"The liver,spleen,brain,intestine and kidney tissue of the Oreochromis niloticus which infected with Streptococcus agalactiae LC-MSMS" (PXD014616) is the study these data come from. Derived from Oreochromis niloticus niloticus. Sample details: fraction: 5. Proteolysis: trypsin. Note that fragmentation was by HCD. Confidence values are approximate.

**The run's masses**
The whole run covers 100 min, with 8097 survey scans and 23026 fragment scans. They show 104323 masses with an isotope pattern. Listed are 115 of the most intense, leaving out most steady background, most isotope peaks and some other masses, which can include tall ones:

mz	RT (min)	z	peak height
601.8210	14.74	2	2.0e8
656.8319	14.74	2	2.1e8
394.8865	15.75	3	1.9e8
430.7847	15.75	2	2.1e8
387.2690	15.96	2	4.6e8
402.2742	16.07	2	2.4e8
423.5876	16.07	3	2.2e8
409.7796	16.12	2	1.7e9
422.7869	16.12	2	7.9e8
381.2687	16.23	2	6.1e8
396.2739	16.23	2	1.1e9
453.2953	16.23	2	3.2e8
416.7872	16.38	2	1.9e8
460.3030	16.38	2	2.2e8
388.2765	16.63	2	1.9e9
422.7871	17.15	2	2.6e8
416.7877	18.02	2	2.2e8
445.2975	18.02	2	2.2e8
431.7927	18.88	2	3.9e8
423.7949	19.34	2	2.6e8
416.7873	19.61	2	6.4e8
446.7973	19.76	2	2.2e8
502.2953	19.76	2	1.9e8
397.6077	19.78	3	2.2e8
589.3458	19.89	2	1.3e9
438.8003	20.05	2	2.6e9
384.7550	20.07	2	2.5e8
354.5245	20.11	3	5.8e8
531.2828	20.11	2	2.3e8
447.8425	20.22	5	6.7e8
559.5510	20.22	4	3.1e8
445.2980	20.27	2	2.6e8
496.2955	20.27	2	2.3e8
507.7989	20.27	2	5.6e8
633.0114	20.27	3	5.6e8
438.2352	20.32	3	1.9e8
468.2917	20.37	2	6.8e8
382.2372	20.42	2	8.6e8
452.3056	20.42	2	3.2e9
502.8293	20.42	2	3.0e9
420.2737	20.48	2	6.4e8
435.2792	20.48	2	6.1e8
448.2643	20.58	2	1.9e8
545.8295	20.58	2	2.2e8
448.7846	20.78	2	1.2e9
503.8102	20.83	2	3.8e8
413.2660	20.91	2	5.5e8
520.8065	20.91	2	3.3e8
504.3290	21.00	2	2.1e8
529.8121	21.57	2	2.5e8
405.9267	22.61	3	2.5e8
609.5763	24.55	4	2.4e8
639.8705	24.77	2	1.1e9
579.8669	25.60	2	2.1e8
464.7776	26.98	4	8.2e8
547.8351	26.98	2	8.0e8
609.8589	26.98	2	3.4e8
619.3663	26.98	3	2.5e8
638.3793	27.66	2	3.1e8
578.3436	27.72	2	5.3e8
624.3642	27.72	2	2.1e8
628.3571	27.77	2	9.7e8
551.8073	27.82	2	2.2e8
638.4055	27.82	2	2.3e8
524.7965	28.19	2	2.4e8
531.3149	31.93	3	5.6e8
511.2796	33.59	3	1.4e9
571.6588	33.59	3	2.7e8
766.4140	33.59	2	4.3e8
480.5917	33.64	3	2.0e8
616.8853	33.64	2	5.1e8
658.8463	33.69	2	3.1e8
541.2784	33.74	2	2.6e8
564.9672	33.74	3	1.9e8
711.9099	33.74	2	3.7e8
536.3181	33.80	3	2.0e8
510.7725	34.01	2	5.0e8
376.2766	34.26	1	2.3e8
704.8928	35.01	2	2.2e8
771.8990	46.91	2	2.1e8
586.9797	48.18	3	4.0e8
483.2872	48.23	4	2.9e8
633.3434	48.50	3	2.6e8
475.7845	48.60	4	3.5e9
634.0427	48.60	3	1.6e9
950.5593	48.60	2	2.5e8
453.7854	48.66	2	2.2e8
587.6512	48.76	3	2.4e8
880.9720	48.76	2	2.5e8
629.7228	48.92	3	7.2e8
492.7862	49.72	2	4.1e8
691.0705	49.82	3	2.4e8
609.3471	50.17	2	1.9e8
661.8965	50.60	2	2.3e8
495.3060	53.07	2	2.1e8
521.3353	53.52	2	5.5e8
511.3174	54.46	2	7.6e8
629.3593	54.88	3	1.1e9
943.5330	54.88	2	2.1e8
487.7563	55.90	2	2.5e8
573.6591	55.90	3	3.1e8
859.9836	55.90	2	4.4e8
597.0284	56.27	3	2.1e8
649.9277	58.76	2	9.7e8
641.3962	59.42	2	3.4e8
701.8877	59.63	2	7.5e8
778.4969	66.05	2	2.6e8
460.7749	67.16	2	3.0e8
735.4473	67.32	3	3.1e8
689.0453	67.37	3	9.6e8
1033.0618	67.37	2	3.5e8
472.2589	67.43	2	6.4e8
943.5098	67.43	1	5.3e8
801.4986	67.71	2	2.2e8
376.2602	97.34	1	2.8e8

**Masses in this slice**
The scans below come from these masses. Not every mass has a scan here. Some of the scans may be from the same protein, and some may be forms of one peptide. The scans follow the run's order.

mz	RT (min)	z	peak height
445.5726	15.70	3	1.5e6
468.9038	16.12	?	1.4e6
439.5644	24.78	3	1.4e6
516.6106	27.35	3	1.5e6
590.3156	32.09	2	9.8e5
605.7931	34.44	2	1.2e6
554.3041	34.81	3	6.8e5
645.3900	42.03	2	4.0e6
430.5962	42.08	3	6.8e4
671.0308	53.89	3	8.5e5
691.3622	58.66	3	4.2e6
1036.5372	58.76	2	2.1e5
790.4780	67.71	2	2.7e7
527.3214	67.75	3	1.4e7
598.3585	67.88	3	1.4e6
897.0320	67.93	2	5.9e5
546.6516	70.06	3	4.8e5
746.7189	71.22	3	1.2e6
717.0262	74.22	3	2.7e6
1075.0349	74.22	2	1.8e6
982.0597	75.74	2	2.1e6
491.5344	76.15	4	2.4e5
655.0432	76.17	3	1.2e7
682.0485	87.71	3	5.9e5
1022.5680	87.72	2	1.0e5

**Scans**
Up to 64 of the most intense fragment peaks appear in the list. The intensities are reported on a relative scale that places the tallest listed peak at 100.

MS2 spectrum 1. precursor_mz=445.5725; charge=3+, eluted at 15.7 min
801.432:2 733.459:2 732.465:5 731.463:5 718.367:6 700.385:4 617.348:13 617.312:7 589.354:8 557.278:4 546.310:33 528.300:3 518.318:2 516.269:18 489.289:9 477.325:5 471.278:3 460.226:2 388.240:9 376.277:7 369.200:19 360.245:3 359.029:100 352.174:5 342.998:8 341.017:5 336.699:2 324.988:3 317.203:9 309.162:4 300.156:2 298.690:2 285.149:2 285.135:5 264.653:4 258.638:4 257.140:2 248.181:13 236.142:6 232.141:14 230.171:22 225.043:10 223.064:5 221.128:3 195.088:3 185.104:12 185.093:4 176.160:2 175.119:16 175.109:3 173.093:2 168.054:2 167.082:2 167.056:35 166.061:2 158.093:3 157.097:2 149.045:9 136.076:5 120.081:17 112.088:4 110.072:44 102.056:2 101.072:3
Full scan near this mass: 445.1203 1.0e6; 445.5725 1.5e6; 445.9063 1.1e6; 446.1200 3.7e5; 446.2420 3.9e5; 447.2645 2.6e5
Identified fragments: 175.119 [y1 +R], 232.141 [y2 +G], 369.200 [y3 +H], 185.104 [y3²⁺], 516.269 [y4 +F], 258.638 [y4²⁺], 617.312 [y5 +T], 309.162 [y5²⁺], 718.367 [y6 +T], 317.203 [b1 +[+229.1629]-S], 388.240 [b2 +A], 489.289 [b3 +T], 546.310 [b4 +G], 617.348 [b5 +A], 158.093 [y1-NH3], 352.174 [y3-NH3], 300.156 [y5-H2O²⁺], 471.278 [b3-H2O], 528.300 [b4-H2O], 700.385 [b6-H2O], 801.432 [b7-H2O], 360.245 [a2], 518.318 [a4], 589.354 [a5], 173.093 [int(AT)], 195.088 [int(HG)], 257.140 [int(FH-CO)], 285.135 [int(FH)], 110.072 [Imm-H], 112.088 [Imm-R-NH3], 120.081 [Imm-F], 230.171 [whole tag]
Candidate sequences:
- [+229.1629]-SATGATTFHGR - 99%
Protein: Small ribosomal subunit protein uS2 (RPSA2, A0A669B6R5)

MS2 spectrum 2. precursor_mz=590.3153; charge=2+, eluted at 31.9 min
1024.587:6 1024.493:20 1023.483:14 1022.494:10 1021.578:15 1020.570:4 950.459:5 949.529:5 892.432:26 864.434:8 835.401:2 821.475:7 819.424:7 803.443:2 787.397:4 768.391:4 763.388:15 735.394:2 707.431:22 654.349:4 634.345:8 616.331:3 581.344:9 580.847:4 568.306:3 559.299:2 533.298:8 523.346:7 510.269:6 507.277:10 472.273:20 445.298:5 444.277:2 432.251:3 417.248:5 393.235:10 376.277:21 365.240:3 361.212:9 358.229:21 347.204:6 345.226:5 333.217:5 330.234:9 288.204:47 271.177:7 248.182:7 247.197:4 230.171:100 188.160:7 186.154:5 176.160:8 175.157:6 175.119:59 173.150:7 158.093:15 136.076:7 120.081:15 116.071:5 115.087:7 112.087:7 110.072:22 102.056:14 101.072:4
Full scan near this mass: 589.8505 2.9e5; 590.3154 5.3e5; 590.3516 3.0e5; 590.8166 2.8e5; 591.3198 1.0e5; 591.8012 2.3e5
Identified fragments: 175.119 [y1 +R], 288.204 [y2 +I], 417.248 [y3 +E], 819.424 [y7], 361.212 [b1 +[+229.1629]-M], 432.251 [b2 +A], 533.298 [b3 +T], 634.345 [b4 +T], 763.388 [b5 +E], 892.432 [b6 +E], 158.093 [y1-NH3], 271.177 [y2-NH3], 616.331 [b4-H2O], 333.217 [a1], 735.394 [a5], 864.434 [a6], 102.056 [Imm-E], 112.087 [Imm-R-NH3], 230.171 [whole tag]
Candidate sequences:
- [+229.1629]-MATTEEIR - 99%
Protein: Nuclear RNA export factor 1 (NXF1, A0A669BMJ4)
Likely co-fragmented peptide: [+229.1629]-YNFNQNNHYATR, 3+, precursor 590.96. Ions: 347.204 [y3], 507.277 [b2], 510.269 [y4], 654.349 [b3], 768.391 [b4]

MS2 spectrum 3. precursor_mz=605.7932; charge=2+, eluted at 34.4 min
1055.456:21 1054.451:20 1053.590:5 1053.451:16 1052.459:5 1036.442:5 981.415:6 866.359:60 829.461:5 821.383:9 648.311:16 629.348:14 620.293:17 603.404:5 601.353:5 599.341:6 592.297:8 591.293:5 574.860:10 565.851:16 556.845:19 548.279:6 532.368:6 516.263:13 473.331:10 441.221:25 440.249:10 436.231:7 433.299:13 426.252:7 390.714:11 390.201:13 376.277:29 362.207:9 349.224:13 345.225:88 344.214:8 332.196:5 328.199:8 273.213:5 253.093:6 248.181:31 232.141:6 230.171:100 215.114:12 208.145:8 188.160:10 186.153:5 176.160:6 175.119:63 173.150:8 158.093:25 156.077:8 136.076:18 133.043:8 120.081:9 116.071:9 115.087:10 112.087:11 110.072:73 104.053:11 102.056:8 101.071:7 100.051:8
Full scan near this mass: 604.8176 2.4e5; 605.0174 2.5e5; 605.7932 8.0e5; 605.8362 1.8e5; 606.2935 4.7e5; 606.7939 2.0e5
Identified fragments: 175.119 [y1 +R], 232.141 [y2 +G], 345.225 [y3 +L], 591.293 [y5 +MD], 821.383 [y7 +TE], 390.201 [b1 +[+229.1629]-C[+57.0215]], 620.293 [b3 +TE], 866.359 [b5 +MD], 158.093 [y1-NH3], 215.114 [y2-NH3], 328.199 [y3-NH3], 362.207 [a1], 592.297 [a3], 102.056 [Imm-E], 104.053 [Imm-M], 112.087 [Imm-R-NH3], 133.043 [Imm-C(cam)], 230.171 [whole tag]
Candidate sequences:
- [+229.1629]-C[+57.0215]TEMDLGR - 99%
Protein: Integrin, alpha 9 (ITGA9, A0A669EKP6)

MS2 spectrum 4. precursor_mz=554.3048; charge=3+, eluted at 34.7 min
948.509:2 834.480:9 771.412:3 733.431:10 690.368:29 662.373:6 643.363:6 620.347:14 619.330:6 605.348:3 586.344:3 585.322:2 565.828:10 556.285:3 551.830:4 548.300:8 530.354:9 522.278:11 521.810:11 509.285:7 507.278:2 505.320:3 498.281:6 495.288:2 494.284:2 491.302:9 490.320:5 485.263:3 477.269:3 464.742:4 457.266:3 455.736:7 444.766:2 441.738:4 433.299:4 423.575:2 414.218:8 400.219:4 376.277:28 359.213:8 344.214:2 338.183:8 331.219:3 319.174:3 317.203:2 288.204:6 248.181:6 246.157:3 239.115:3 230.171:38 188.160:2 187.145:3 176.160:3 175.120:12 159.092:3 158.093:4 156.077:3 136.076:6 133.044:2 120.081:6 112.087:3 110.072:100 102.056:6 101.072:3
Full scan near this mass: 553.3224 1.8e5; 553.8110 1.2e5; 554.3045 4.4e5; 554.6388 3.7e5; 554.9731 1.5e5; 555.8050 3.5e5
Identified fragments: 376.277 [y1 +K[+229.1629]], 491.302 [y2 +D], 246.157 [y2²⁺], 620.347 [y3 +E], 733.431 [y4 +L], 834.480 [y5 +T], 359.213 [b1 +[+229.1629]-E], 522.278 [b2 +Y], 619.330 [b3 +P], 690.368 [b4 +A], 414.218 [b5²⁺ +H], 464.742 [b6²⁺ +T], 477.269 [y6-H2O²⁺], 455.736 [b6-H2O²⁺], 331.219 [a1], 494.284 [a2], 662.373 [a4], 548.300 [prec-H2O³⁺], 239.115 [int(HT)], 102.056 [Imm-E], 110.072 [Imm-H], 136.076 [Imm-Y], 230.171 [whole tag]
Candidate sequences:
- [+229.1629]-EYPAHTLEDK[+229.1629] - 99%
Protein: Regulator of microtubule dynamics protein 1 (RMDN1, A0A669C1K6)

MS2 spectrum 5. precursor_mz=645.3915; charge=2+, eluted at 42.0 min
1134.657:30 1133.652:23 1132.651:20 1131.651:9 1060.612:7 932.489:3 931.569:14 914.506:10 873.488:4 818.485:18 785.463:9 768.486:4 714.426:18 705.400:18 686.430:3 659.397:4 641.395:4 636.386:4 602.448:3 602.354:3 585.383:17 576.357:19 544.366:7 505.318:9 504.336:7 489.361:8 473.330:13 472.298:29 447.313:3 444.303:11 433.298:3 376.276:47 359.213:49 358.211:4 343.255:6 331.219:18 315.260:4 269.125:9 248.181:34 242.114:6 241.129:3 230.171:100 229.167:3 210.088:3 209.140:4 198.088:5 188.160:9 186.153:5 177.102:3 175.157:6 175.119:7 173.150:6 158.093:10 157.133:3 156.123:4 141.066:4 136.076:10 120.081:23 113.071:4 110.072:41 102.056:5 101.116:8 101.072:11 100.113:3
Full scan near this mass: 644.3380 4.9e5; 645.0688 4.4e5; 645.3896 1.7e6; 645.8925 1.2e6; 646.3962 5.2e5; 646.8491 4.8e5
Identified fragments: 376.276 [y1 +K[+229.1629]], 505.318 [y2 +E], 576.357 [y3 +A], 705.400 [y4 +E], 818.485 [y5 +I], 931.569 [y6 +I], 359.213 [b1 +[+229.1629]-E], 472.298 [b2 +I], 585.383 [b3 +I], 714.426 [b4 +E], 785.463 [b5 +A], 914.506 [b6 +E], 331.219 [a1], 444.303 [a2], 686.430 [a4], 636.386 [prec-H2O²⁺], 102.056 [Imm-E], 230.171 [whole tag]
Candidate sequences:
- [+229.1629]-EIIEAEK[+229.1629] - 90%
- [+229.1629]-ELLEAEK[+229.1629] - 5%
The I/L forms fit the peaks equally well.
Protein: Integrin, alpha 9 (ITGA9, A0A669EKP6)

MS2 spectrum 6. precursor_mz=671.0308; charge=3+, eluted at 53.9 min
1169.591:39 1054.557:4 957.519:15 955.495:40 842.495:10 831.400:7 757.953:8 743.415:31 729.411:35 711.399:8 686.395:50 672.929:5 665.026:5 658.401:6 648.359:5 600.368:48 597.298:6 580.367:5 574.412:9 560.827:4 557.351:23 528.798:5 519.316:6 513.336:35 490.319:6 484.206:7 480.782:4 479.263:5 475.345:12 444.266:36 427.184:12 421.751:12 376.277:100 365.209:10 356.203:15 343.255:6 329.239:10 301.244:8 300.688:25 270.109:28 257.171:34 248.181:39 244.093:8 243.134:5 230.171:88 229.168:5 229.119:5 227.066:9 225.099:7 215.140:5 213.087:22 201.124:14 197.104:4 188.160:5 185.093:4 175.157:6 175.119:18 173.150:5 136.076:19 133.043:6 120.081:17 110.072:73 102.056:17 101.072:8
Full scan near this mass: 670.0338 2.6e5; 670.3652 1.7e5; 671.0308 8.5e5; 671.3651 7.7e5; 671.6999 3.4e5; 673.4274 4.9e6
Identified fragments: 376.277 [y1 +K[+229.1629]], 513.336 [y2 +H], 257.171 [y2²⁺], 600.368 [y3 +S], 300.688 [y3²⁺], 729.411 [y4 +E], 365.209 [y4²⁺], 842.495 [y5 +I], 421.751 [y5²⁺], 957.519 [y6 +D], 479.263 [y6²⁺], 528.798 [y7²⁺ +V], 329.239 [b1 +[+229.1629]-V], 444.266 [b2 +D], 557.351 [b3 +I], 686.395 [b4 +E], 743.415 [b5 +G], 955.495 [b7 +PD], 1054.557 [b8 +V], 1169.591 [b9 +D], 711.399 [y4-H2O], 356.203 [y4-H2O²⁺], 301.244 [a1], 658.401 [a4], 665.026 [prec-H2O³⁺], 185.093 [int(PD-CO)], 197.104 [int(SH-CO)], 201.124 [int(DI-CO)], 213.087 [int(PD)], 215.140 [int(IE-CO)], 225.099 [int(SH)], 229.119 [int(DI)], 243.134 [int(IE)], 270.109 [int(GPD)], 427.184 [int(PDVD)], 102.056 [Imm-E], 110.072 [Imm-H], 230.171 [whole tag]
Candidate sequences:
- [+229.1629]-VDIEGPDVDIESHK[+229.1629] - 75%

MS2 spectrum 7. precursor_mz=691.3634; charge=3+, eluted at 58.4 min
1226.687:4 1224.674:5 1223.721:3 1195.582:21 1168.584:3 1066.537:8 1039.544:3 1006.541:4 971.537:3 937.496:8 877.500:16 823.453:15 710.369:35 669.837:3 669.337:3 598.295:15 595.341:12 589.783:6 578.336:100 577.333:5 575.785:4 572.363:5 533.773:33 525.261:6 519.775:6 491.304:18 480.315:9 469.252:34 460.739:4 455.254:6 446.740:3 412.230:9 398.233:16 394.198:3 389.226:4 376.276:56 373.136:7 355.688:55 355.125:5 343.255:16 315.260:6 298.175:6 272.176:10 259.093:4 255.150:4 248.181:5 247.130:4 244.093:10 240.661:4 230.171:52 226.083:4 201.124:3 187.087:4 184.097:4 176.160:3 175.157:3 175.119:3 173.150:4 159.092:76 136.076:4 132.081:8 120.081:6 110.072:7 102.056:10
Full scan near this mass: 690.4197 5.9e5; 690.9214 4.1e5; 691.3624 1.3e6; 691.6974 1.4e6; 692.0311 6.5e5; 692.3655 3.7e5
Identified fragments: 376.276 [y1 +K[+229.1629]], 491.304 [y2 +D], 578.336 [y3 +S], 877.500 [y5 +WI], 1006.541 [y6 +E], 343.255 [b1 +[+229.1629]-L], 480.315 [b2 +H], 240.661 [b2²⁺], 595.341 [b3 +D], 298.175 [b3²⁺], 710.369 [b4 +D], 355.688 [b4²⁺], 823.453 [b5 +I], 412.230 [b5²⁺], 937.496 [b6 +N], 469.252 [b6²⁺], 1066.537 [b7 +E], 533.773 [b7²⁺], 1195.582 [b8 +E], 598.295 [b8²⁺], 577.333 [b3-H2O], 460.739 [b6-NH3²⁺], 525.261 [b7-NH3²⁺], 589.783 [b8-NH3²⁺], 315.260 [a1], 201.124 [int(IS)], 226.083 [int(NE-H2O)], 244.093 [int(NE)], 259.093 [int(EE)], 355.125 [int(NEE-H2O)], 373.136 [int(NEE)], 102.056 [Imm-E], 110.072 [Imm-H], 159.092 [Imm-W], 230.171 [whole tag]
Candidate sequences:
- [+229.1629]-LHDDINEEWISDK[+229.1629] - 99%
Protein: NADH-ubiquinone oxidoreductase 75 kDa subunit, mitochondrial (NDUFS1, I3KDG7)

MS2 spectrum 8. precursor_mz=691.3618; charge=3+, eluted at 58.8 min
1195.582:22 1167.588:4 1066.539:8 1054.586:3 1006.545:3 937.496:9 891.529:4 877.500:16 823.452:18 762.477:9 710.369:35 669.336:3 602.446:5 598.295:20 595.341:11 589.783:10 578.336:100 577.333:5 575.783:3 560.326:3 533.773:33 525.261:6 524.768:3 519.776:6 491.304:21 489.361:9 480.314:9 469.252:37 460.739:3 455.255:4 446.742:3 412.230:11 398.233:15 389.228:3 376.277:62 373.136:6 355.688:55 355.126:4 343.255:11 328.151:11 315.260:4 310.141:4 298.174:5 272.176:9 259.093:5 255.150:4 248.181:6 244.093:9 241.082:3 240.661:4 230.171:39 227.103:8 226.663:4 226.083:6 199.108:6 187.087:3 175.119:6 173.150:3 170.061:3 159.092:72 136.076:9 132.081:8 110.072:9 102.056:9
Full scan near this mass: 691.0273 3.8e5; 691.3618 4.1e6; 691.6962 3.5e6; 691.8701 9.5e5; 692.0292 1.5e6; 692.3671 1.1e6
Same precursor as scan 7 and at about the same time. Recurring here: that scan's b7²⁺, b8, b8²⁺, y1, y2, y3, y5 and y6.
Identified fragments: 376.277 [y1 +K[+229.1629]], 491.304 [y2 +D], 578.336 [y3 +S], 877.500 [y5 +WI], 1006.545 [y6 +E], 343.255 [b1 +[+229.1629]-L], 480.314 [b2 +H], 240.661 [b2²⁺], 595.341 [b3 +D], 298.174 [b3²⁺], 710.369 [b4 +D], 355.688 [b4²⁺], 823.452 [b5 +I], 412.230 [b5²⁺], 937.496 [b6 +N], 469.252 [b6²⁺], 1066.539 [b7 +E], 533.773 [b7²⁺], 1195.582 [b8 +E], 598.295 [b8²⁺], 560.326 [y3-H2O], 577.333 [b3-H2O], 460.739 [b6-NH3²⁺], 524.768 [b7-H2O²⁺], 525.261 [b7-NH3²⁺], 589.783 [b8-NH3²⁺], 315.260 [a1], 1167.588 [a8], 226.083 [int(NE-H2O)], 241.082 [int(EE-H2O)], 244.093 [int(NE)], 259.093 [int(EE)], 355.126 [int(NEE-H2O)], 373.136 [int(NEE)], 102.056 [Imm-E], 110.072 [Imm-H], 159.092 [Imm-W], 230.171 [whole tag]
Candidate sequences:
- [+229.1629]-LHDDINEEWISDK[+229.1629] - 99%
Protein: NADH-ubiquinone oxidoreductase 75 kDa subunit, mitochondrial (NDUFS1, I3KDG7)

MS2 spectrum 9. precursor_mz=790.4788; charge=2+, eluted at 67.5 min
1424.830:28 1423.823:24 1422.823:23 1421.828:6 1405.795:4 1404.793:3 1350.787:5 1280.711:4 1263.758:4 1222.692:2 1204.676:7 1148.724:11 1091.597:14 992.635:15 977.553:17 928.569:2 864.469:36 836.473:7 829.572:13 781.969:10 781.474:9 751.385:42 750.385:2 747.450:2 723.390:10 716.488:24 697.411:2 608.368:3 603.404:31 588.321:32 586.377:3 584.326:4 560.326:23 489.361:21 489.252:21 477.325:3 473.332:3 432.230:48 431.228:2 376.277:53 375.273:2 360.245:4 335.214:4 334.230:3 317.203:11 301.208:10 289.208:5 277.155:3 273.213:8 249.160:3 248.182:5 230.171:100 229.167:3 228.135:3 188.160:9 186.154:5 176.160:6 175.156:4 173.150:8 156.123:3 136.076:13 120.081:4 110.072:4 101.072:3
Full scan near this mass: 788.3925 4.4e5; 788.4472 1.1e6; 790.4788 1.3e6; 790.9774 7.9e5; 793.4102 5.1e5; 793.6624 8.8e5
Identified fragments: 376.277 [y1 +K[+229.1629]], 489.361 [y2 +L], 603.404 [y3 +N], 716.488 [y4 +I], 829.572 [y5 +I], 992.635 [y6 +Y], 1148.724 [y8 +GV], 1263.758 [y9 +D], 317.203 [b1 +[+229.1629]-S], 432.230 [b2 +D], 489.252 [b3 +G], 588.321 [b4 +V], 751.385 [b5 +Y], 864.469 [b6 +I], 977.553 [b7 +I], 1091.597 [b8 +N], 1204.676 [b9 +L], 586.377 [y3-NH3], 289.208 [a1], 560.326 [a4], 723.390 [a5], 836.473 [a6], 781.474 [prec-H2O²⁺], 781.969 [prec-NH3²⁺], 228.135 [int(IN)], 249.160 [int(YI-CO)], 277.155 [int(YI)], 136.076 [Imm-Y], 230.171 [whole tag]
Candidate sequences:
- [+229.1629]-SDGVYIINLK[+229.1629] - 99%
Protein: Small ribosomal subunit protein uS2 (RPSA2, A0A669B6R5)

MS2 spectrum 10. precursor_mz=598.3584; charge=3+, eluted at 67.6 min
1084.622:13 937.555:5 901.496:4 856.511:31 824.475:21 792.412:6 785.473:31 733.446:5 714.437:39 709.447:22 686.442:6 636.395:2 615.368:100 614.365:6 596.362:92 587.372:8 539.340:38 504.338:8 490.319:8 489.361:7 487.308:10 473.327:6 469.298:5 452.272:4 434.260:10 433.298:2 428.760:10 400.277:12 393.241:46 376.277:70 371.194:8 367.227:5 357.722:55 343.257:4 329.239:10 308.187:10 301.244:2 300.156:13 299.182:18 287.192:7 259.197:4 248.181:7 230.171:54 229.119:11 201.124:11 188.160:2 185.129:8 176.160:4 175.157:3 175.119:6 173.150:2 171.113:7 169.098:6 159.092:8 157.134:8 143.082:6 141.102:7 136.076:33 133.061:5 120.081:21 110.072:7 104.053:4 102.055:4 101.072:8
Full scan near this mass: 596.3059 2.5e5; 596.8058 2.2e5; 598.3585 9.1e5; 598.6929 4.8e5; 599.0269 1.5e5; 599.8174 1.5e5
Identified fragments: 376.277 [y1 +K[+229.1629]], 539.340 [y2 +Y], 596.362 [y3 +G], 709.447 [y4 +L], 824.475 [y5 +D], 937.555 [y6 +L], 329.239 [b1 +[+229.1629]-V], 400.277 [b2 +A], 487.308 [b3 +S], 615.368 [b4 +Q], 714.437 [b5 +V], 785.473 [b6 +A], 856.511 [b7 +A], 1084.622 [b9 +LD], 469.298 [b3-H2O], 301.244 [a1], 587.372 [a4], 686.442 [a5], 143.082 [int(AA)], 157.134 [int(AL-CO)], 171.113 [int(VA)], 185.129 [int(AL)], 201.124 [int(LD-CO)], 229.119 [int(LD)], 300.156 [int(ALD)], 371.194 [int(AALD)], 101.072 [Imm-Q], 136.076 [Imm-Y], 230.171 [whole tag]
Candidate sequences:
- [+229.1629]-VASQVAALDLGYK[+229.1629] - 99%
Protein: NADH-ubiquinone oxidoreductase 75 kDa subunit, mitochondrial (NDUFS1, I3KDG7)

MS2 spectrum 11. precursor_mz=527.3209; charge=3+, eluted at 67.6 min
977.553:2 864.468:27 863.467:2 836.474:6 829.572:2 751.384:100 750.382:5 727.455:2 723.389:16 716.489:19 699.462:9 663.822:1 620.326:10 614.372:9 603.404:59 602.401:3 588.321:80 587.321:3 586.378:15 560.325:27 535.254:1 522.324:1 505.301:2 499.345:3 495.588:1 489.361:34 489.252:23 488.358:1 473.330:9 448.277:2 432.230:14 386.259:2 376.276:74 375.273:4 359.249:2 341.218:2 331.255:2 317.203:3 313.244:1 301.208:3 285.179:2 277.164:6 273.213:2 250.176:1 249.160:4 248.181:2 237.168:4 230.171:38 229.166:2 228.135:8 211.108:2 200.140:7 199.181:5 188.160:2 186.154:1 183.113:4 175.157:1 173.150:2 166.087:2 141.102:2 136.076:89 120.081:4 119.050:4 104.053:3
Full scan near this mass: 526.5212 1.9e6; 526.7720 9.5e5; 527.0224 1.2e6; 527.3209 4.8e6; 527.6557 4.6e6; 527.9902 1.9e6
Same neutral mass as scan 9, in a different charge state and at about the same time. Shared peaks include that scan's b5, b6, b7, y1, y2, y3, y4 and y5.
Identified fragments: 376.276 [y1 +K[+229.1629]], 489.361 [y2 +L], 603.404 [y3 +N], 716.489 [y4 +I], 829.572 [y5 +I], 317.203 [b1 +[+229.1629]-S], 432.230 [b2 +D], 489.252 [b3 +G], 588.321 [b4 +V], 751.384 [b5 +Y], 864.468 [b6 +I], 977.553 [b7 +I], 359.249 [y1-NH3], 586.378 [y3-NH3], 699.462 [y4-NH3], 560.325 [a4], 723.389 [a5], 836.474 [a6], 200.140 [int(IN-CO)], 228.135 [int(IN)], 341.218 [int(IIN)], 136.076 [Imm-Y], 230.171 [whole tag]
Candidate sequences:
- [+229.1629]-SDGVYIINLK[+229.1629] - 99%
Protein: Small ribosomal subunit protein uS2 (RPSA2, A0A669B6R5)

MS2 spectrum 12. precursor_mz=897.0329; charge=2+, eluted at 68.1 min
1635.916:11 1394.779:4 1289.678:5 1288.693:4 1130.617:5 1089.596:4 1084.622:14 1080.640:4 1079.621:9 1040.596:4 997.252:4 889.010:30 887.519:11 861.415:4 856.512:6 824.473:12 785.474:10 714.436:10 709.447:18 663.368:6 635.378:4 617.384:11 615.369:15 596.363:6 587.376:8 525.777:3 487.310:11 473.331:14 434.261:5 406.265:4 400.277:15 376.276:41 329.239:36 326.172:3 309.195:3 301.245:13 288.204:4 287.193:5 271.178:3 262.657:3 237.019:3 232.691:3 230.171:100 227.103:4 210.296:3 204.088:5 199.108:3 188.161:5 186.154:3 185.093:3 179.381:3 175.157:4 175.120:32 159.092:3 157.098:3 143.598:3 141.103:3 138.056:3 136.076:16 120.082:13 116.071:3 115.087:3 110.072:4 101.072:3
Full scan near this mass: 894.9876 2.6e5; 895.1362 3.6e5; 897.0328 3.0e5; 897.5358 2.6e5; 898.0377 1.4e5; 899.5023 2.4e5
Same neutral mass as scan 10, in a different charge state and at about the same time. Recurring here: scan 10's b5, b6, b7, b9, y1, y3, y4 and y5.
Identified fragments: 376.276 [y1 +K[+229.1629]], 596.363 [y3 +GY], 709.447 [y4 +L], 824.473 [y5 +D], 329.239 [b1 +[+229.1629]-V], 400.277 [b2 +A], 487.310 [b3 +S], 615.369 [b4 +Q], 714.436 [b5 +V], 785.474 [b6 +A], 856.512 [b7 +A], 1084.622 [b9 +LD], 301.245 [a1], 587.376 [a4], 101.072 [Imm-Q], 136.076 [Imm-Y], 230.171 [whole tag]
Candidate sequences:
- [+229.1629]-VASQVAALDLGYK[+229.1629] - 99%
Protein: NADH-ubiquinone oxidoreductase 75 kDa subunit, mitochondrial (NDUFS1, I3KDG7)

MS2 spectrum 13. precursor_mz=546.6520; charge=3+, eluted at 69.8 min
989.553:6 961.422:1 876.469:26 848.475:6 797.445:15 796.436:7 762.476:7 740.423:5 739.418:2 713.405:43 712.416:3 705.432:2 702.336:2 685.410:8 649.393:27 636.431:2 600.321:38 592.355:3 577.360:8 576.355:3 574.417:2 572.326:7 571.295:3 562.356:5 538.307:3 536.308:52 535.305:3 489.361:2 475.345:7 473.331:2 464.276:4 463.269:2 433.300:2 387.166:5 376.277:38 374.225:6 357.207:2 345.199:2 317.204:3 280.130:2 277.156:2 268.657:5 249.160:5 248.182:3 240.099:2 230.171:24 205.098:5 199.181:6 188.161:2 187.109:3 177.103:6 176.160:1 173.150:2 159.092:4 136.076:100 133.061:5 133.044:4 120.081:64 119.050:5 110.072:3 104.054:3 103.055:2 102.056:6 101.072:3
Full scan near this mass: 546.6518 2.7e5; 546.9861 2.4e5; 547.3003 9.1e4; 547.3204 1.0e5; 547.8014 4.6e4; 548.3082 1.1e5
Identified fragments: 376.277 [y1 +K[+229.1629]], 536.308 [y2 +C[+57.0215]], 268.657 [y2²⁺], 649.393 [y3 +L], 762.476 [y4 +L], 317.204 [b1 +[+229.1629]-S], 374.225 [b2 +G], 600.321 [b4 +PE], 713.405 [b5 +L], 876.469 [b6 +Y], 989.553 [b7 +L], 572.326 [a4], 685.410 [a5], 848.475 [a6], 249.160 [int(LY-CO)], 277.156 [int(LY)], 102.056 [Imm-E], 133.044 [Imm-C(cam)], 136.076 [Imm-Y], 230.171 [whole tag]
Candidate sequences:
- [+229.1629]-SGPELYLLC[+57.0215]K[+229.1629] - 99%
Protein: Sorting nexin 9b (SNX9, I3K7B3)

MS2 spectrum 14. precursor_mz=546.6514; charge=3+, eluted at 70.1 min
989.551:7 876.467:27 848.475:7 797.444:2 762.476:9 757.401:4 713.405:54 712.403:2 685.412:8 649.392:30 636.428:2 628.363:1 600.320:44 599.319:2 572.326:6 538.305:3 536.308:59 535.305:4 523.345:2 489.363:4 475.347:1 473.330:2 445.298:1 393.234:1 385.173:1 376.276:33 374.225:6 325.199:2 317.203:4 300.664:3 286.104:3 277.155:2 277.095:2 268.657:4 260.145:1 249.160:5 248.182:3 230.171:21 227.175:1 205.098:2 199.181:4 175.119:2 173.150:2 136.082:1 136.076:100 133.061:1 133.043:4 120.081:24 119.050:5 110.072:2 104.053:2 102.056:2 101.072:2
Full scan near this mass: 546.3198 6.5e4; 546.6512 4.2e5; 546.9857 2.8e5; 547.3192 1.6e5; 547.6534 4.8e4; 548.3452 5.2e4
The same precursor as scan 13 and at about the same time. The peaks in common include that scan's b5, b6, b7, y1, y2, y2²⁺, y3 and y4.
Identified fragments: 376.276 [y1 +K[+229.1629]], 536.308 [y2 +C[+57.0215]], 268.657 [y2²⁺], 649.392 [y3 +L], 325.199 [y3²⁺], 762.476 [y4 +L], 317.203 [b1 +[+229.1629]-S], 374.225 [b2 +G], 600.320 [b4 +PE], 713.405 [b5 +L], 876.467 [b6 +Y], 989.551 [b7 +L], 260.145 [y2-NH3²⁺], 572.326 [a4], 685.412 [a5], 848.475 [a6], 199.181 [int(LL-CO)], 227.175 [int(LL)], 249.160 [int(LY-CO)], 277.155 [int(LY)], 102.056 [Imm-E], 133.043 [Imm-C(cam)], 136.076 [Imm-Y], 230.171 [whole tag]
Candidate sequences:
- [+229.1629]-SGPELYLLC[+57.0215]K[+229.1629] - 99%
Protein: Sorting nexin 9b (SNX9, I3K7B3)

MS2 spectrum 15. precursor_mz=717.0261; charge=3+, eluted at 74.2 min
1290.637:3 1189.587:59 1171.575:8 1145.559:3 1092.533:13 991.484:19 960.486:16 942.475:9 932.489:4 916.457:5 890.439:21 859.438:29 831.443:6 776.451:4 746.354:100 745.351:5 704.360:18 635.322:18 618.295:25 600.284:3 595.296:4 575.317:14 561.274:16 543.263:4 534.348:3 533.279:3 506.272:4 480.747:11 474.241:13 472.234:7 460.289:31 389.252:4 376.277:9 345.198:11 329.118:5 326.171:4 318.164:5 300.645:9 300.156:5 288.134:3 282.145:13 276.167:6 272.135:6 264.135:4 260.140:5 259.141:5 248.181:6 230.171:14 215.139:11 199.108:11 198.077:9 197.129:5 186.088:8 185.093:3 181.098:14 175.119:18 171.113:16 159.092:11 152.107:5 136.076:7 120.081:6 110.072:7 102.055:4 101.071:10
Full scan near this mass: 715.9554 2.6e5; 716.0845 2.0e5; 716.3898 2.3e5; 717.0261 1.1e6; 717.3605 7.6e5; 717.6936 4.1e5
Identified fragments: 175.119 [y1 +R], 276.167 [y2 +T], 389.252 [y3 +L], 460.289 [y4 +A], 575.317 [y5 +D], 704.360 [y6 +E], 890.439 [y7 +W], 991.484 [y8 +T], 1092.533 [y9 +T], 1189.587 [y10 +P], 595.296 [y10²⁺], 1290.637 [y11 +T], 345.198 [b1 +[+229.1629]-D], 474.241 [b2 +E], 561.274 [b3 +S], 618.295 [b4 +G], 746.354 [b5 +Q], 859.438 [b6 +L], 960.486 [b7 +T], 259.141 [y2-NH3], 1171.575 [y10-H2O], 543.263 [b3-H2O], 600.284 [b4-H2O], 942.475 [b7-H2O], 533.279 [a3], 831.443 [a6], 932.489 [a7], 171.113 [int(TP-CO)], 181.098 [int(TP-H2O)], 186.088 [int(GQ)], 197.129 [int(LT-H2O)], 199.108 [int(TP)], 215.139 [int(LT)], 260.140 [int(TW-CO)], 282.145 [int(TPT-H2O)], 288.134 [int(TW)], 300.156 [int(TPT)], 101.071 [Imm-Q], 102.055 [Imm-E], 159.092 [Imm-W], 230.171 [whole tag]
Candidate sequences:
- [+229.1629]-DESGQLTPTTWEDALTR - 99%
Protein: NADH-ubiquinone oxidoreductase 75 kDa subunit, mitochondrial (NDUFS1, I3KDG7)

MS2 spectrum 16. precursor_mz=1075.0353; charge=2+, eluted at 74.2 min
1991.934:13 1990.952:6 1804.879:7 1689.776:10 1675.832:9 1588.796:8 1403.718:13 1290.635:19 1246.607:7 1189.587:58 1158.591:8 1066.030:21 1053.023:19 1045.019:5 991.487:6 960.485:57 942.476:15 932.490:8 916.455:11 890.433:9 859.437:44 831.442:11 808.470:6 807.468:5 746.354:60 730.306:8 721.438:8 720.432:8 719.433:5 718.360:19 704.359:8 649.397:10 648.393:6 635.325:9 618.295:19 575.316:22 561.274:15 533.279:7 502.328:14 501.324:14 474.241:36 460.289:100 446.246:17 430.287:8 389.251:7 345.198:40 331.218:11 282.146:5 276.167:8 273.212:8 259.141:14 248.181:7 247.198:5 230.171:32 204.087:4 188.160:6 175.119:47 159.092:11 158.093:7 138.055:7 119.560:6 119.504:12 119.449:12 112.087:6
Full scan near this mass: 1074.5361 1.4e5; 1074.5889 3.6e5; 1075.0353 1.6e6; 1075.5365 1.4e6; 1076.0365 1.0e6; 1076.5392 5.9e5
Same neutral mass as scan 15, in a different charge state and at about the same time. Shared peaks include scan 15's y3, y4, y5, y6, y7, y8, y10 and y11.
Identified fragments: 175.119 [y1 +R], 276.167 [y2 +T], 389.251 [y3 +L], 460.289 [y4 +A], 575.316 [y5 +D], 704.359 [y6 +E], 890.433 [y7 +W], 991.487 [y8 +T], 1189.587 [y10 +PT], 1290.635 [y11 +T], 1403.718 [y12 +L], 1588.796 [y14 +GQ], 1675.832 [y15 +S], 1804.879 [y16 +E], 345.198 [b1 +[+229.1629]-D], 474.241 [b2 +E], 561.274 [b3 +S], 618.295 [b4 +G], 746.354 [b5 +Q], 859.437 [b6 +L], 960.485 [b7 +T], 1158.591 [b9 +PT], 1689.776 [b13], 158.093 [y1-NH3], 259.141 [y2-NH3], 942.476 [b7-H2O], 446.246 [a2], 533.279 [a3], 718.360 [a5], 831.442 [a6], 932.490 [a7], 1066.030 [prec-H2O²⁺], 730.306 [int(PTTWED)], 112.087 [Imm-R-NH3], 159.092 [Imm-W], 230.171 [whole tag]
Candidate sequences:
- [+229.1629]-DESGQLTPTTWEDALTR - 99%
Protein: NADH-ubiquinone oxidoreductase 75 kDa subunit, mitochondrial (NDUFS1, I3KDG7)

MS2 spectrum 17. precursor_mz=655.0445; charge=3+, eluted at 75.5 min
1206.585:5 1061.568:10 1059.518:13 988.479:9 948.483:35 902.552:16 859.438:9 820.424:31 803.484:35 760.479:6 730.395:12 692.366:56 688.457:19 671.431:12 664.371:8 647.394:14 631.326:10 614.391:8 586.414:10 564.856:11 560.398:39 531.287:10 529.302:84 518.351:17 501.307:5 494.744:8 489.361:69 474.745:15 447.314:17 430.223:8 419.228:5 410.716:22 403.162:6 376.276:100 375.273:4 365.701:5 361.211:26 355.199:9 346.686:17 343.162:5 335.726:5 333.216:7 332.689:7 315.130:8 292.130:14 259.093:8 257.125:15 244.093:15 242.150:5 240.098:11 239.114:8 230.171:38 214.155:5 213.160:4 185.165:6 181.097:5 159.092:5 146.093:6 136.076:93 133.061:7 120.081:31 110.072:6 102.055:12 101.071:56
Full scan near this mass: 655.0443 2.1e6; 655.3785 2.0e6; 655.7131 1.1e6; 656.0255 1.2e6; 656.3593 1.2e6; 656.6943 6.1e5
Identified fragments: 376.276 [y1 +K[+229.1629]], 489.361 [y2 +I], 560.398 [y3 +A], 688.457 [y4 +Q], 803.484 [y5 +D], 902.552 [y6 +V], 361.211 [b1 +[+229.1629]-M], 529.302 [b3 +PA], 692.366 [b4 +Y], 820.424 [b5 +Q], 948.483 [b6 +Q], 1061.568 [b7 +L], 671.431 [y4-NH3], 333.216 [a1], 501.307 [a3], 664.371 [a4], 185.165 [int(LV-CO)], 213.160 [int(LV)], 214.155 [int(QL-CO)], 242.150 [int(QL)], 244.093 [int(DQ)], 257.125 [int(QQ)], 292.130 [int(YQ)], 315.130 [int(DQA)], 343.162 [int(VDQ)], 101.071 [Imm-Q], 136.076 [Imm-Y], 230.171 [whole tag]
Candidate sequences:
- [+229.1629]-MPAYQQLVDQAIK[+229.1629] - 99%
Protein: Transaldolase (TALDO1, A0A669DVG3)
Likely co-fragmented peptide: [+229.1629]-TGENVEEAFLEAAK[+229.1629], 3+, precursor 656.03. Ions: 447.314 [y2], 518.351 [y3], 631.326 [b4], 647.394 [y4], 730.395 [b5], 760.479 [y5], 859.438 [b6], 988.479 [b7], 1059.518 [b8], 1206.585 [b9]

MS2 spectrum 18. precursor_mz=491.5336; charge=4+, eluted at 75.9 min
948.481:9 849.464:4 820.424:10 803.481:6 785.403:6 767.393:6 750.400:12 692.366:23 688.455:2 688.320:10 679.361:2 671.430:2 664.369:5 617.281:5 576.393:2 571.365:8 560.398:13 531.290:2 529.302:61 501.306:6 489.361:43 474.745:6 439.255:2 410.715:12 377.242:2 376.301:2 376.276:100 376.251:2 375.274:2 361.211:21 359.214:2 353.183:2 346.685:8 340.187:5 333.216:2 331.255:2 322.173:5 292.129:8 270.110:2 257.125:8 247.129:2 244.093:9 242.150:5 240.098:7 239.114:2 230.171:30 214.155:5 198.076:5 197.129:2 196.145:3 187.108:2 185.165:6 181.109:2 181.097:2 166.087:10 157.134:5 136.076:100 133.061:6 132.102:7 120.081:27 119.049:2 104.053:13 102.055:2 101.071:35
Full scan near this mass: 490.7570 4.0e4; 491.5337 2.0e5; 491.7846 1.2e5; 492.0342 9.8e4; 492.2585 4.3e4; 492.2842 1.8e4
The same neutral mass as scan 17, at another charge and at about the same time. Recurring here: that scan's b4, b5, b6, y1, y2, y3, y4 and y5.
Identified fragments: 376.276 [y1 +K[+229.1629]], 489.361 [y2 +I], 560.398 [y3 +A], 688.455 [y4 +Q], 803.481 [y5 +D], 361.211 [b1 +[+229.1629]-M], 529.302 [b3 +PA], 692.366 [b4 +Y], 820.424 [b5 +Q], 948.481 [b6 +Q], 671.430 [y4-NH3], 333.216 [a1], 501.306 [a3], 664.369 [a4], 214.155 [int(QL-CO)], 242.150 [int(QL)], 244.093 [int(DQ)], 257.125 [int(QQ)], 292.129 [int(YQ)], 101.071 [Imm-Q], 104.053 [Imm-M], 136.076 [Imm-Y], 230.171 [whole tag]
Candidate sequences:
- [+229.1629]-MPAYQQLVDQAIK[+229.1629] - 99%
Protein: Transaldolase (TALDO1, A0A669DVG3)

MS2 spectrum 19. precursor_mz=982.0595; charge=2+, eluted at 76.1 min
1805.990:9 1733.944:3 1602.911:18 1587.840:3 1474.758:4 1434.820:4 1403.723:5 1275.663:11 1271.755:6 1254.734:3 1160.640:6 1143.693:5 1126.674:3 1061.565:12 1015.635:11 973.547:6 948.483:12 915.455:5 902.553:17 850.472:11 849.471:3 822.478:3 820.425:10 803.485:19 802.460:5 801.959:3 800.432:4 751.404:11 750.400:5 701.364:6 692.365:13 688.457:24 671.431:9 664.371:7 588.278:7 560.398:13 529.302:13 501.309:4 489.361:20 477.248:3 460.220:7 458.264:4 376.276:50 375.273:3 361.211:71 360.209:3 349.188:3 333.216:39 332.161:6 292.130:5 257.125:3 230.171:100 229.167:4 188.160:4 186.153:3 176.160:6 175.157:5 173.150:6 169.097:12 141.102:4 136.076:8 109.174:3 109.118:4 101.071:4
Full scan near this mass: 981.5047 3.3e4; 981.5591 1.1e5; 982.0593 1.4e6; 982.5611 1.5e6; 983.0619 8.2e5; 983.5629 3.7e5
Same neutral mass as scan 18, in a different charge state and at about the same time. Shared peaks include that scan's b4, b5, b6, y1, y2, y3, y4 and y5.
Identified fragments: 376.276 [y1 +K[+229.1629]], 489.361 [y2 +I], 560.398 [y3 +A], 688.457 [y4 +Q], 803.485 [y5 +D], 902.553 [y6 +V], 1015.635 [y7 +L], 1143.693 [y8 +Q], 1271.755 [y9 +Q], 1434.820 [y10 +Y], 1602.911 [y12 +PA], 801.959 [y12²⁺], 361.211 [b1 +[+229.1629]-M], 458.264 [b2 +P], 529.302 [b3 +A], 692.365 [b4 +Y], 820.425 [b5 +Q], 948.483 [b6 +Q], 1061.565 [b7 +L], 1160.640 [b8 +V], 1275.663 [b9 +D], 1403.723 [b10 +Q], 1474.758 [b11 +A], 1587.840 [b12 +I], 671.431 [y4-NH3], 1126.674 [y8-NH3], 1254.734 [y9-NH3], 333.216 [a1], 501.309 [a3], 664.371 [a4], 973.547 [prec-NH3²⁺], 141.102 [int(PA-CO)], 169.097 [int(PA)], 257.125 [int(QQ)], 292.130 [int(YQ)], 332.161 [int(PAY)], 460.220 [int(PAYQ)], 588.278 [int(PAYQQ)], 701.364 [int(PAYQQL)], 101.071 [Imm-Q], 136.076 [Imm-Y], 230.171 [whole tag], 802.460 [y12²⁺ iso1]
Candidate sequences:
- [+229.1629]-MPAYQQLVDQAIK[+229.1629] - 99%
Protein: Transaldolase (TALDO1, A0A669DVG3)

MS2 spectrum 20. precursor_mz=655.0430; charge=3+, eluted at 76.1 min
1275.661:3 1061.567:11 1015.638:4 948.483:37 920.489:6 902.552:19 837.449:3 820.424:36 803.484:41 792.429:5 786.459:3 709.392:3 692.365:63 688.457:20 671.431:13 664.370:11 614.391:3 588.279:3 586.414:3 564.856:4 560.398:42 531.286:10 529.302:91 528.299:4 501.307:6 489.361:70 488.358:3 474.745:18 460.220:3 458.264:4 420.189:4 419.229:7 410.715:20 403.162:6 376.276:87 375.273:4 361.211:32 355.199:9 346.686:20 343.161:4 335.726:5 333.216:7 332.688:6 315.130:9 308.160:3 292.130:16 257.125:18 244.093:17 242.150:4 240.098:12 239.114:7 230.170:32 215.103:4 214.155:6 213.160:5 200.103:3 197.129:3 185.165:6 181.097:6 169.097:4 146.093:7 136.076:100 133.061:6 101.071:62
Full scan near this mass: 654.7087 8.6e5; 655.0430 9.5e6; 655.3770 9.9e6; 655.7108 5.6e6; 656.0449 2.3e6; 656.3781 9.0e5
Same neutral mass as scan 18, in a different charge state and at about the same time. Shared peaks include scan 18's b4, b5, b6, y1, y2, y3, y4 and y5.
Identified fragments: 376.276 [y1 +K[+229.1629]], 489.361 [y2 +I], 560.398 [y3 +A], 688.457 [y4 +Q], 803.484 [y5 +D], 902.552 [y6 +V], 1015.638 [y7 +L], 361.211 [b1 +[+229.1629]-M], 458.264 [b2 +P], 529.302 [b3 +A], 692.365 [b4 +Y], 820.424 [b5 +Q], 948.483 [b6 +Q], 1061.567 [b7 +L], 1275.661 [b9 +VD], 671.431 [y4-NH3], 786.459 [y5-NH3], 333.216 [a1], 501.307 [a3], 664.370 [a4], 792.429 [a5], 920.489 [a6], 169.097 [int(PA)], 185.165 [int(LV-CO)], 200.103 [int(QA)], 213.160 [int(LV)], 214.155 [int(QL-CO)], 215.103 [int(VD)], 242.150 [int(QL)], 244.093 [int(DQ)], 257.125 [int(QQ)], 292.130 [int(YQ)], 315.130 [int(DQA)], 343.161 [int(VDQ)], 420.189 [int(YQQ)], 460.220 [int(PAYQ)], 588.279 [int(PAYQQ)], 101.071 [Imm-Q], 136.076 [Imm-Y], 230.170 [whole tag]
Candidate sequences:
- [+229.1629]-MPAYQQLVDQAIK[+229.1629] - 99%
Protein: Transaldolase (TALDO1, A0A669DVG3)

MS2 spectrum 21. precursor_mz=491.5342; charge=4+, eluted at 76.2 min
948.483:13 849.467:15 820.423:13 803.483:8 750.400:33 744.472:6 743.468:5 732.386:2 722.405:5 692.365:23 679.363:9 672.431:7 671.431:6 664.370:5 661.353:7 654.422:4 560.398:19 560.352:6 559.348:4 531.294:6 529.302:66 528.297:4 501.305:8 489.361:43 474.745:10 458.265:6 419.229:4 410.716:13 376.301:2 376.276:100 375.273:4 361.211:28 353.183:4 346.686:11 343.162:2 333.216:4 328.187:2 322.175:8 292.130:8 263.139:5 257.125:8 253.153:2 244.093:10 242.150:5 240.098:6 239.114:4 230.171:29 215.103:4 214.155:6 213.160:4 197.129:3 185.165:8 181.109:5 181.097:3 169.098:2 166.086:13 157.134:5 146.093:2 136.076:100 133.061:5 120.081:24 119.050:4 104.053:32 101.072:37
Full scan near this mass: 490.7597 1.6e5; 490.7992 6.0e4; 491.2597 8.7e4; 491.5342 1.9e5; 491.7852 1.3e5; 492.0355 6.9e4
Same neutral mass as scan 20, at another charge and at about the same time. Shared peaks include that scan's b3, b4, b5, b6, y1, y2, y3 and y5.
Identified fragments: 376.276 [y1 +K[+229.1629]], 489.361 [y2 +I], 560.398 [y3 +A], 803.483 [y5 +DQ], 361.211 [b1 +[+229.1629]-M], 458.265 [b2 +P], 529.302 [b3 +A], 692.365 [b4 +Y], 820.423 [b5 +Q], 948.483 [b6 +Q], 671.431 [y4-NH3], 333.216 [a1], 501.305 [a3], 664.370 [a4], 169.098 [int(PA)], 185.165 [int(LV-CO)], 213.160 [int(LV)], 214.155 [int(QL-CO)], 215.103 [int(VD)], 242.150 [int(QL)], 244.093 [int(DQ)], 257.125 [int(QQ)], 292.130 [int(YQ)], 328.187 [int(LVD)], 343.162 [int(VDQ)], 101.072 [Imm-Q], 104.053 [Imm-M], 136.076 [Imm-Y], 230.171 [whole tag]
Candidate sequences:
- [+229.1629]-MPAYQQLVDQAIK[+229.1629] - 99%
Protein: Transaldolase (TALDO1, A0A669DVG3)

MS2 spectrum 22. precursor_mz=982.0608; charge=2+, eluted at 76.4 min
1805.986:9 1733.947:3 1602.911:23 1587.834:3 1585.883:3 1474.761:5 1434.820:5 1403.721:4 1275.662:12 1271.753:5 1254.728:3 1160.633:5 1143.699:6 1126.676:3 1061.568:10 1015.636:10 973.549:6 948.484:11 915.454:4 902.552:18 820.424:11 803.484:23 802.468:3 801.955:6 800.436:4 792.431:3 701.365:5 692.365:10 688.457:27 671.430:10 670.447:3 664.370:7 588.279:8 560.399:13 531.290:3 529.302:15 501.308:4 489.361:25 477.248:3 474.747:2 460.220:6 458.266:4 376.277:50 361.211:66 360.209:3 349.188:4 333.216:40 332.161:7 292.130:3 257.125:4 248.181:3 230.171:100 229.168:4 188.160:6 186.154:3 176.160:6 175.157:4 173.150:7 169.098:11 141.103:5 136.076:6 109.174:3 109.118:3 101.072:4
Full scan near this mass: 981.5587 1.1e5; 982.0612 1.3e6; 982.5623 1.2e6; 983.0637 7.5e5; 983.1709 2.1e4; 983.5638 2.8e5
The same neutral mass as scan 20, in a different charge state and at about the same time. The peaks in common include scan 20's b9, y1, y2, y3, y4, y5, y6 and y7.
Identified fragments: 376.277 [y1 +K[+229.1629]], 489.361 [y2 +I], 560.399 [y3 +A], 688.457 [y4 +Q], 803.484 [y5 +D], 902.552 [y6 +V], 1015.636 [y7 +L], 1143.699 [y8 +Q], 1271.753 [y9 +Q], 1434.820 [y10 +Y], 1602.911 [y12 +PA], 801.955 [y12²⁺], 361.211 [b1 +[+229.1629]-M], 458.266 [b2 +P], 529.302 [b3 +A], 692.365 [b4 +Y], 820.424 [b5 +Q], 948.484 [b6 +Q], 1061.568 [b7 +L], 1160.633 [b8 +V], 1275.662 [b9 +D], 1403.721 [b10 +Q], 1474.761 [b11 +A], 1587.834 [b12 +I], 670.447 [y4-H2O], 671.430 [y4-NH3], 1126.676 [y8-NH3], 1254.728 [y9-NH3], 1585.883 [y12-NH3], 333.216 [a1], 501.308 [a3], 664.370 [a4], 792.431 [a5], 973.549 [prec-NH3²⁺], 141.103 [int(PA-CO)], 169.098 [int(PA)], 257.125 [int(QQ)], 292.130 [int(YQ)], 332.161 [int(PAY)], 460.220 [int(PAYQ)], 588.279 [int(PAYQQ)], 701.365 [int(PAYQQL)], 101.072 [Imm-Q], 136.076 [Imm-Y], 230.171 [whole tag]
Candidate sequences:
- [+229.1629]-MPAYQQLVDQAIK[+229.1629] - 99%
Protein: Transaldolase (TALDO1, A0A669DVG3)

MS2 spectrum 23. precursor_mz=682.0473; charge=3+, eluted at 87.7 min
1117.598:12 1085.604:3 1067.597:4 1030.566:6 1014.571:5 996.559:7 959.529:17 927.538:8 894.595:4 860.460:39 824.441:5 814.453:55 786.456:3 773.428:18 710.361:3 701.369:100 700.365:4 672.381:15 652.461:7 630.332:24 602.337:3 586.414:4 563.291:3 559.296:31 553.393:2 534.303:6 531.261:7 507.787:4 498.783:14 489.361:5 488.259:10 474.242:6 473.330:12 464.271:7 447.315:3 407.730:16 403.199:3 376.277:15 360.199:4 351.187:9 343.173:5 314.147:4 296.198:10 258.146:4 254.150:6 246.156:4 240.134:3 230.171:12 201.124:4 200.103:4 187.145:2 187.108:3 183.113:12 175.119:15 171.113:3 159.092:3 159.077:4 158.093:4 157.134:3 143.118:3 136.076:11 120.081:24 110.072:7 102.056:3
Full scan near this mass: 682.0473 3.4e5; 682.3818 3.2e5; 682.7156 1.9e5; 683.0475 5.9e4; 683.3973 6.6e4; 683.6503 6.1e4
Identified fragments: 175.119 [y1 +R], 246.156 [y2 +A], 360.199 [y3 +N], 488.259 [y4 +Q], 559.296 [y5 +A], 672.381 [y6 +I], 773.428 [y7 +T], 860.460 [y8 +S], 959.529 [y9 +V], 1030.566 [y10 +A], 1117.598 [y11 +S], 474.242 [b2 +[+229.1629]-ED], 531.261 [b3 +G], 630.332 [b4 +V], 701.369 [b5 +A], 814.453 [b6 +I], 927.538 [b7 +L], 1014.571 [b8 +S], 1085.604 [b9 +A], 158.093 [y1-NH3], 343.173 [y3-NH3], 996.559 [b8-H2O], 1067.597 [b9-H2O], 602.337 [a4], 786.456 [a6], 143.118 [int(VA-CO)], 159.077 [int(SA)], 171.113 [int(VA)], 183.113 [int(LS-H2O)], 187.108 [int(VS)], 200.103 [int(AQ)], 201.124 [int(LS)], 240.134 [int(SAV-H2O)], 258.146 [int(SAV)], 314.147 [int(AQN)], 102.056 [Imm-E], 230.171 [whole tag]
Candidate sequences:
- [+229.1629]-EDGVAILSAVSTIAQNAR - 99%
Protein: NADH-ubiquinone oxidoreductase 75 kDa subunit, mitochondrial (NDUFS1, I3KDG7)

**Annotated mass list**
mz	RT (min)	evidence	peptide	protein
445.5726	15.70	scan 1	[+229.1629]-SATGATTFHGR	RPSA2
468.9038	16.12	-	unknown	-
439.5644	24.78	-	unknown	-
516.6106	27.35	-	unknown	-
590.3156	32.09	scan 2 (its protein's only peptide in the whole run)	[+229.1629]-MATTEEIR	NXF1 (rests on one peptide)
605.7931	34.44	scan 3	[+229.1629]-C[+57.0215]TEMDLGR	ITGA9
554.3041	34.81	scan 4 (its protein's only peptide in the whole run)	[+229.1629]-EYPAHTLEDK[+229.1629]	RMDN1 (rests on one peptide)
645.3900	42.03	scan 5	[+229.1629]-EIIEAEK[+229.1629]	ITGA9
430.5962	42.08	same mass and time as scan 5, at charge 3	[+229.1629]-EIIEAEK[+229.1629]	ITGA9
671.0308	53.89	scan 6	[+229.1629]-VDIEGPDVDIESHK[+229.1629] (uncertain)	-
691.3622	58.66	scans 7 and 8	[+229.1629]-LHDDINEEWISDK[+229.1629]	NDUFS1
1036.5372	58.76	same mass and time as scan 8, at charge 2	[+229.1629]-LHDDINEEWISDK[+229.1629]	NDUFS1
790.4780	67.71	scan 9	[+229.1629]-SDGVYIINLK[+229.1629]	RPSA2
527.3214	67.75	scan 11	[+229.1629]-SDGVYIINLK[+229.1629]	RPSA2
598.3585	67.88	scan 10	[+229.1629]-VASQVAALDLGYK[+229.1629]	NDUFS1
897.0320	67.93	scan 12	[+229.1629]-VASQVAALDLGYK[+229.1629]	NDUFS1
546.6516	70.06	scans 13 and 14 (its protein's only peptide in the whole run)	[+229.1629]-SGPELYLLC[+57.0215]K[+229.1629]	SNX9 (rests on one peptide)
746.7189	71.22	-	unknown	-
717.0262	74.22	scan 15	[+229.1629]-DESGQLTPTTWEDALTR	NDUFS1
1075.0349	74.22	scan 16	[+229.1629]-DESGQLTPTTWEDALTR	NDUFS1
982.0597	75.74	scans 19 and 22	[+229.1629]-MPAYQQLVDQAIK[+229.1629]	TALDO1
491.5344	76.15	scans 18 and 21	[+229.1629]-MPAYQQLVDQAIK[+229.1629]	TALDO1
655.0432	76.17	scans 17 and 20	[+229.1629]-MPAYQQLVDQAIK[+229.1629]	TALDO1
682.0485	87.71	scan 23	[+229.1629]-EDGVAILSAVSTIAQNAR	NDUFS1
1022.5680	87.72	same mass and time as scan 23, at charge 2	[+229.1629]-EDGVAILSAVSTIAQNAR	NDUFS1

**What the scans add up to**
- Scans 1, 9 and 11: 2 peptides of Small ribosomal subunit protein uS2 (RPSA2, A0A669B6R5). These scans cover residues 43-52 and 92-102 of its 312 residues.
- Scans 3 and 5: 2 peptides of Integrin, alpha 9 (ITGA9, A0A669EKP6). These scans cover residues 98-105 and 1008-1014 of its 1030 residues.
- Scans 7, 8, 10, 12, 15, 16 and 23: 4 peptides of NADH-ubiquinone oxidoreductase 75 kDa subunit, mitochondrial (NDUFS1, I3KDG7). These scans cover residues 297-309, 329-345, 504-521 and 539-551 of its 745 residues.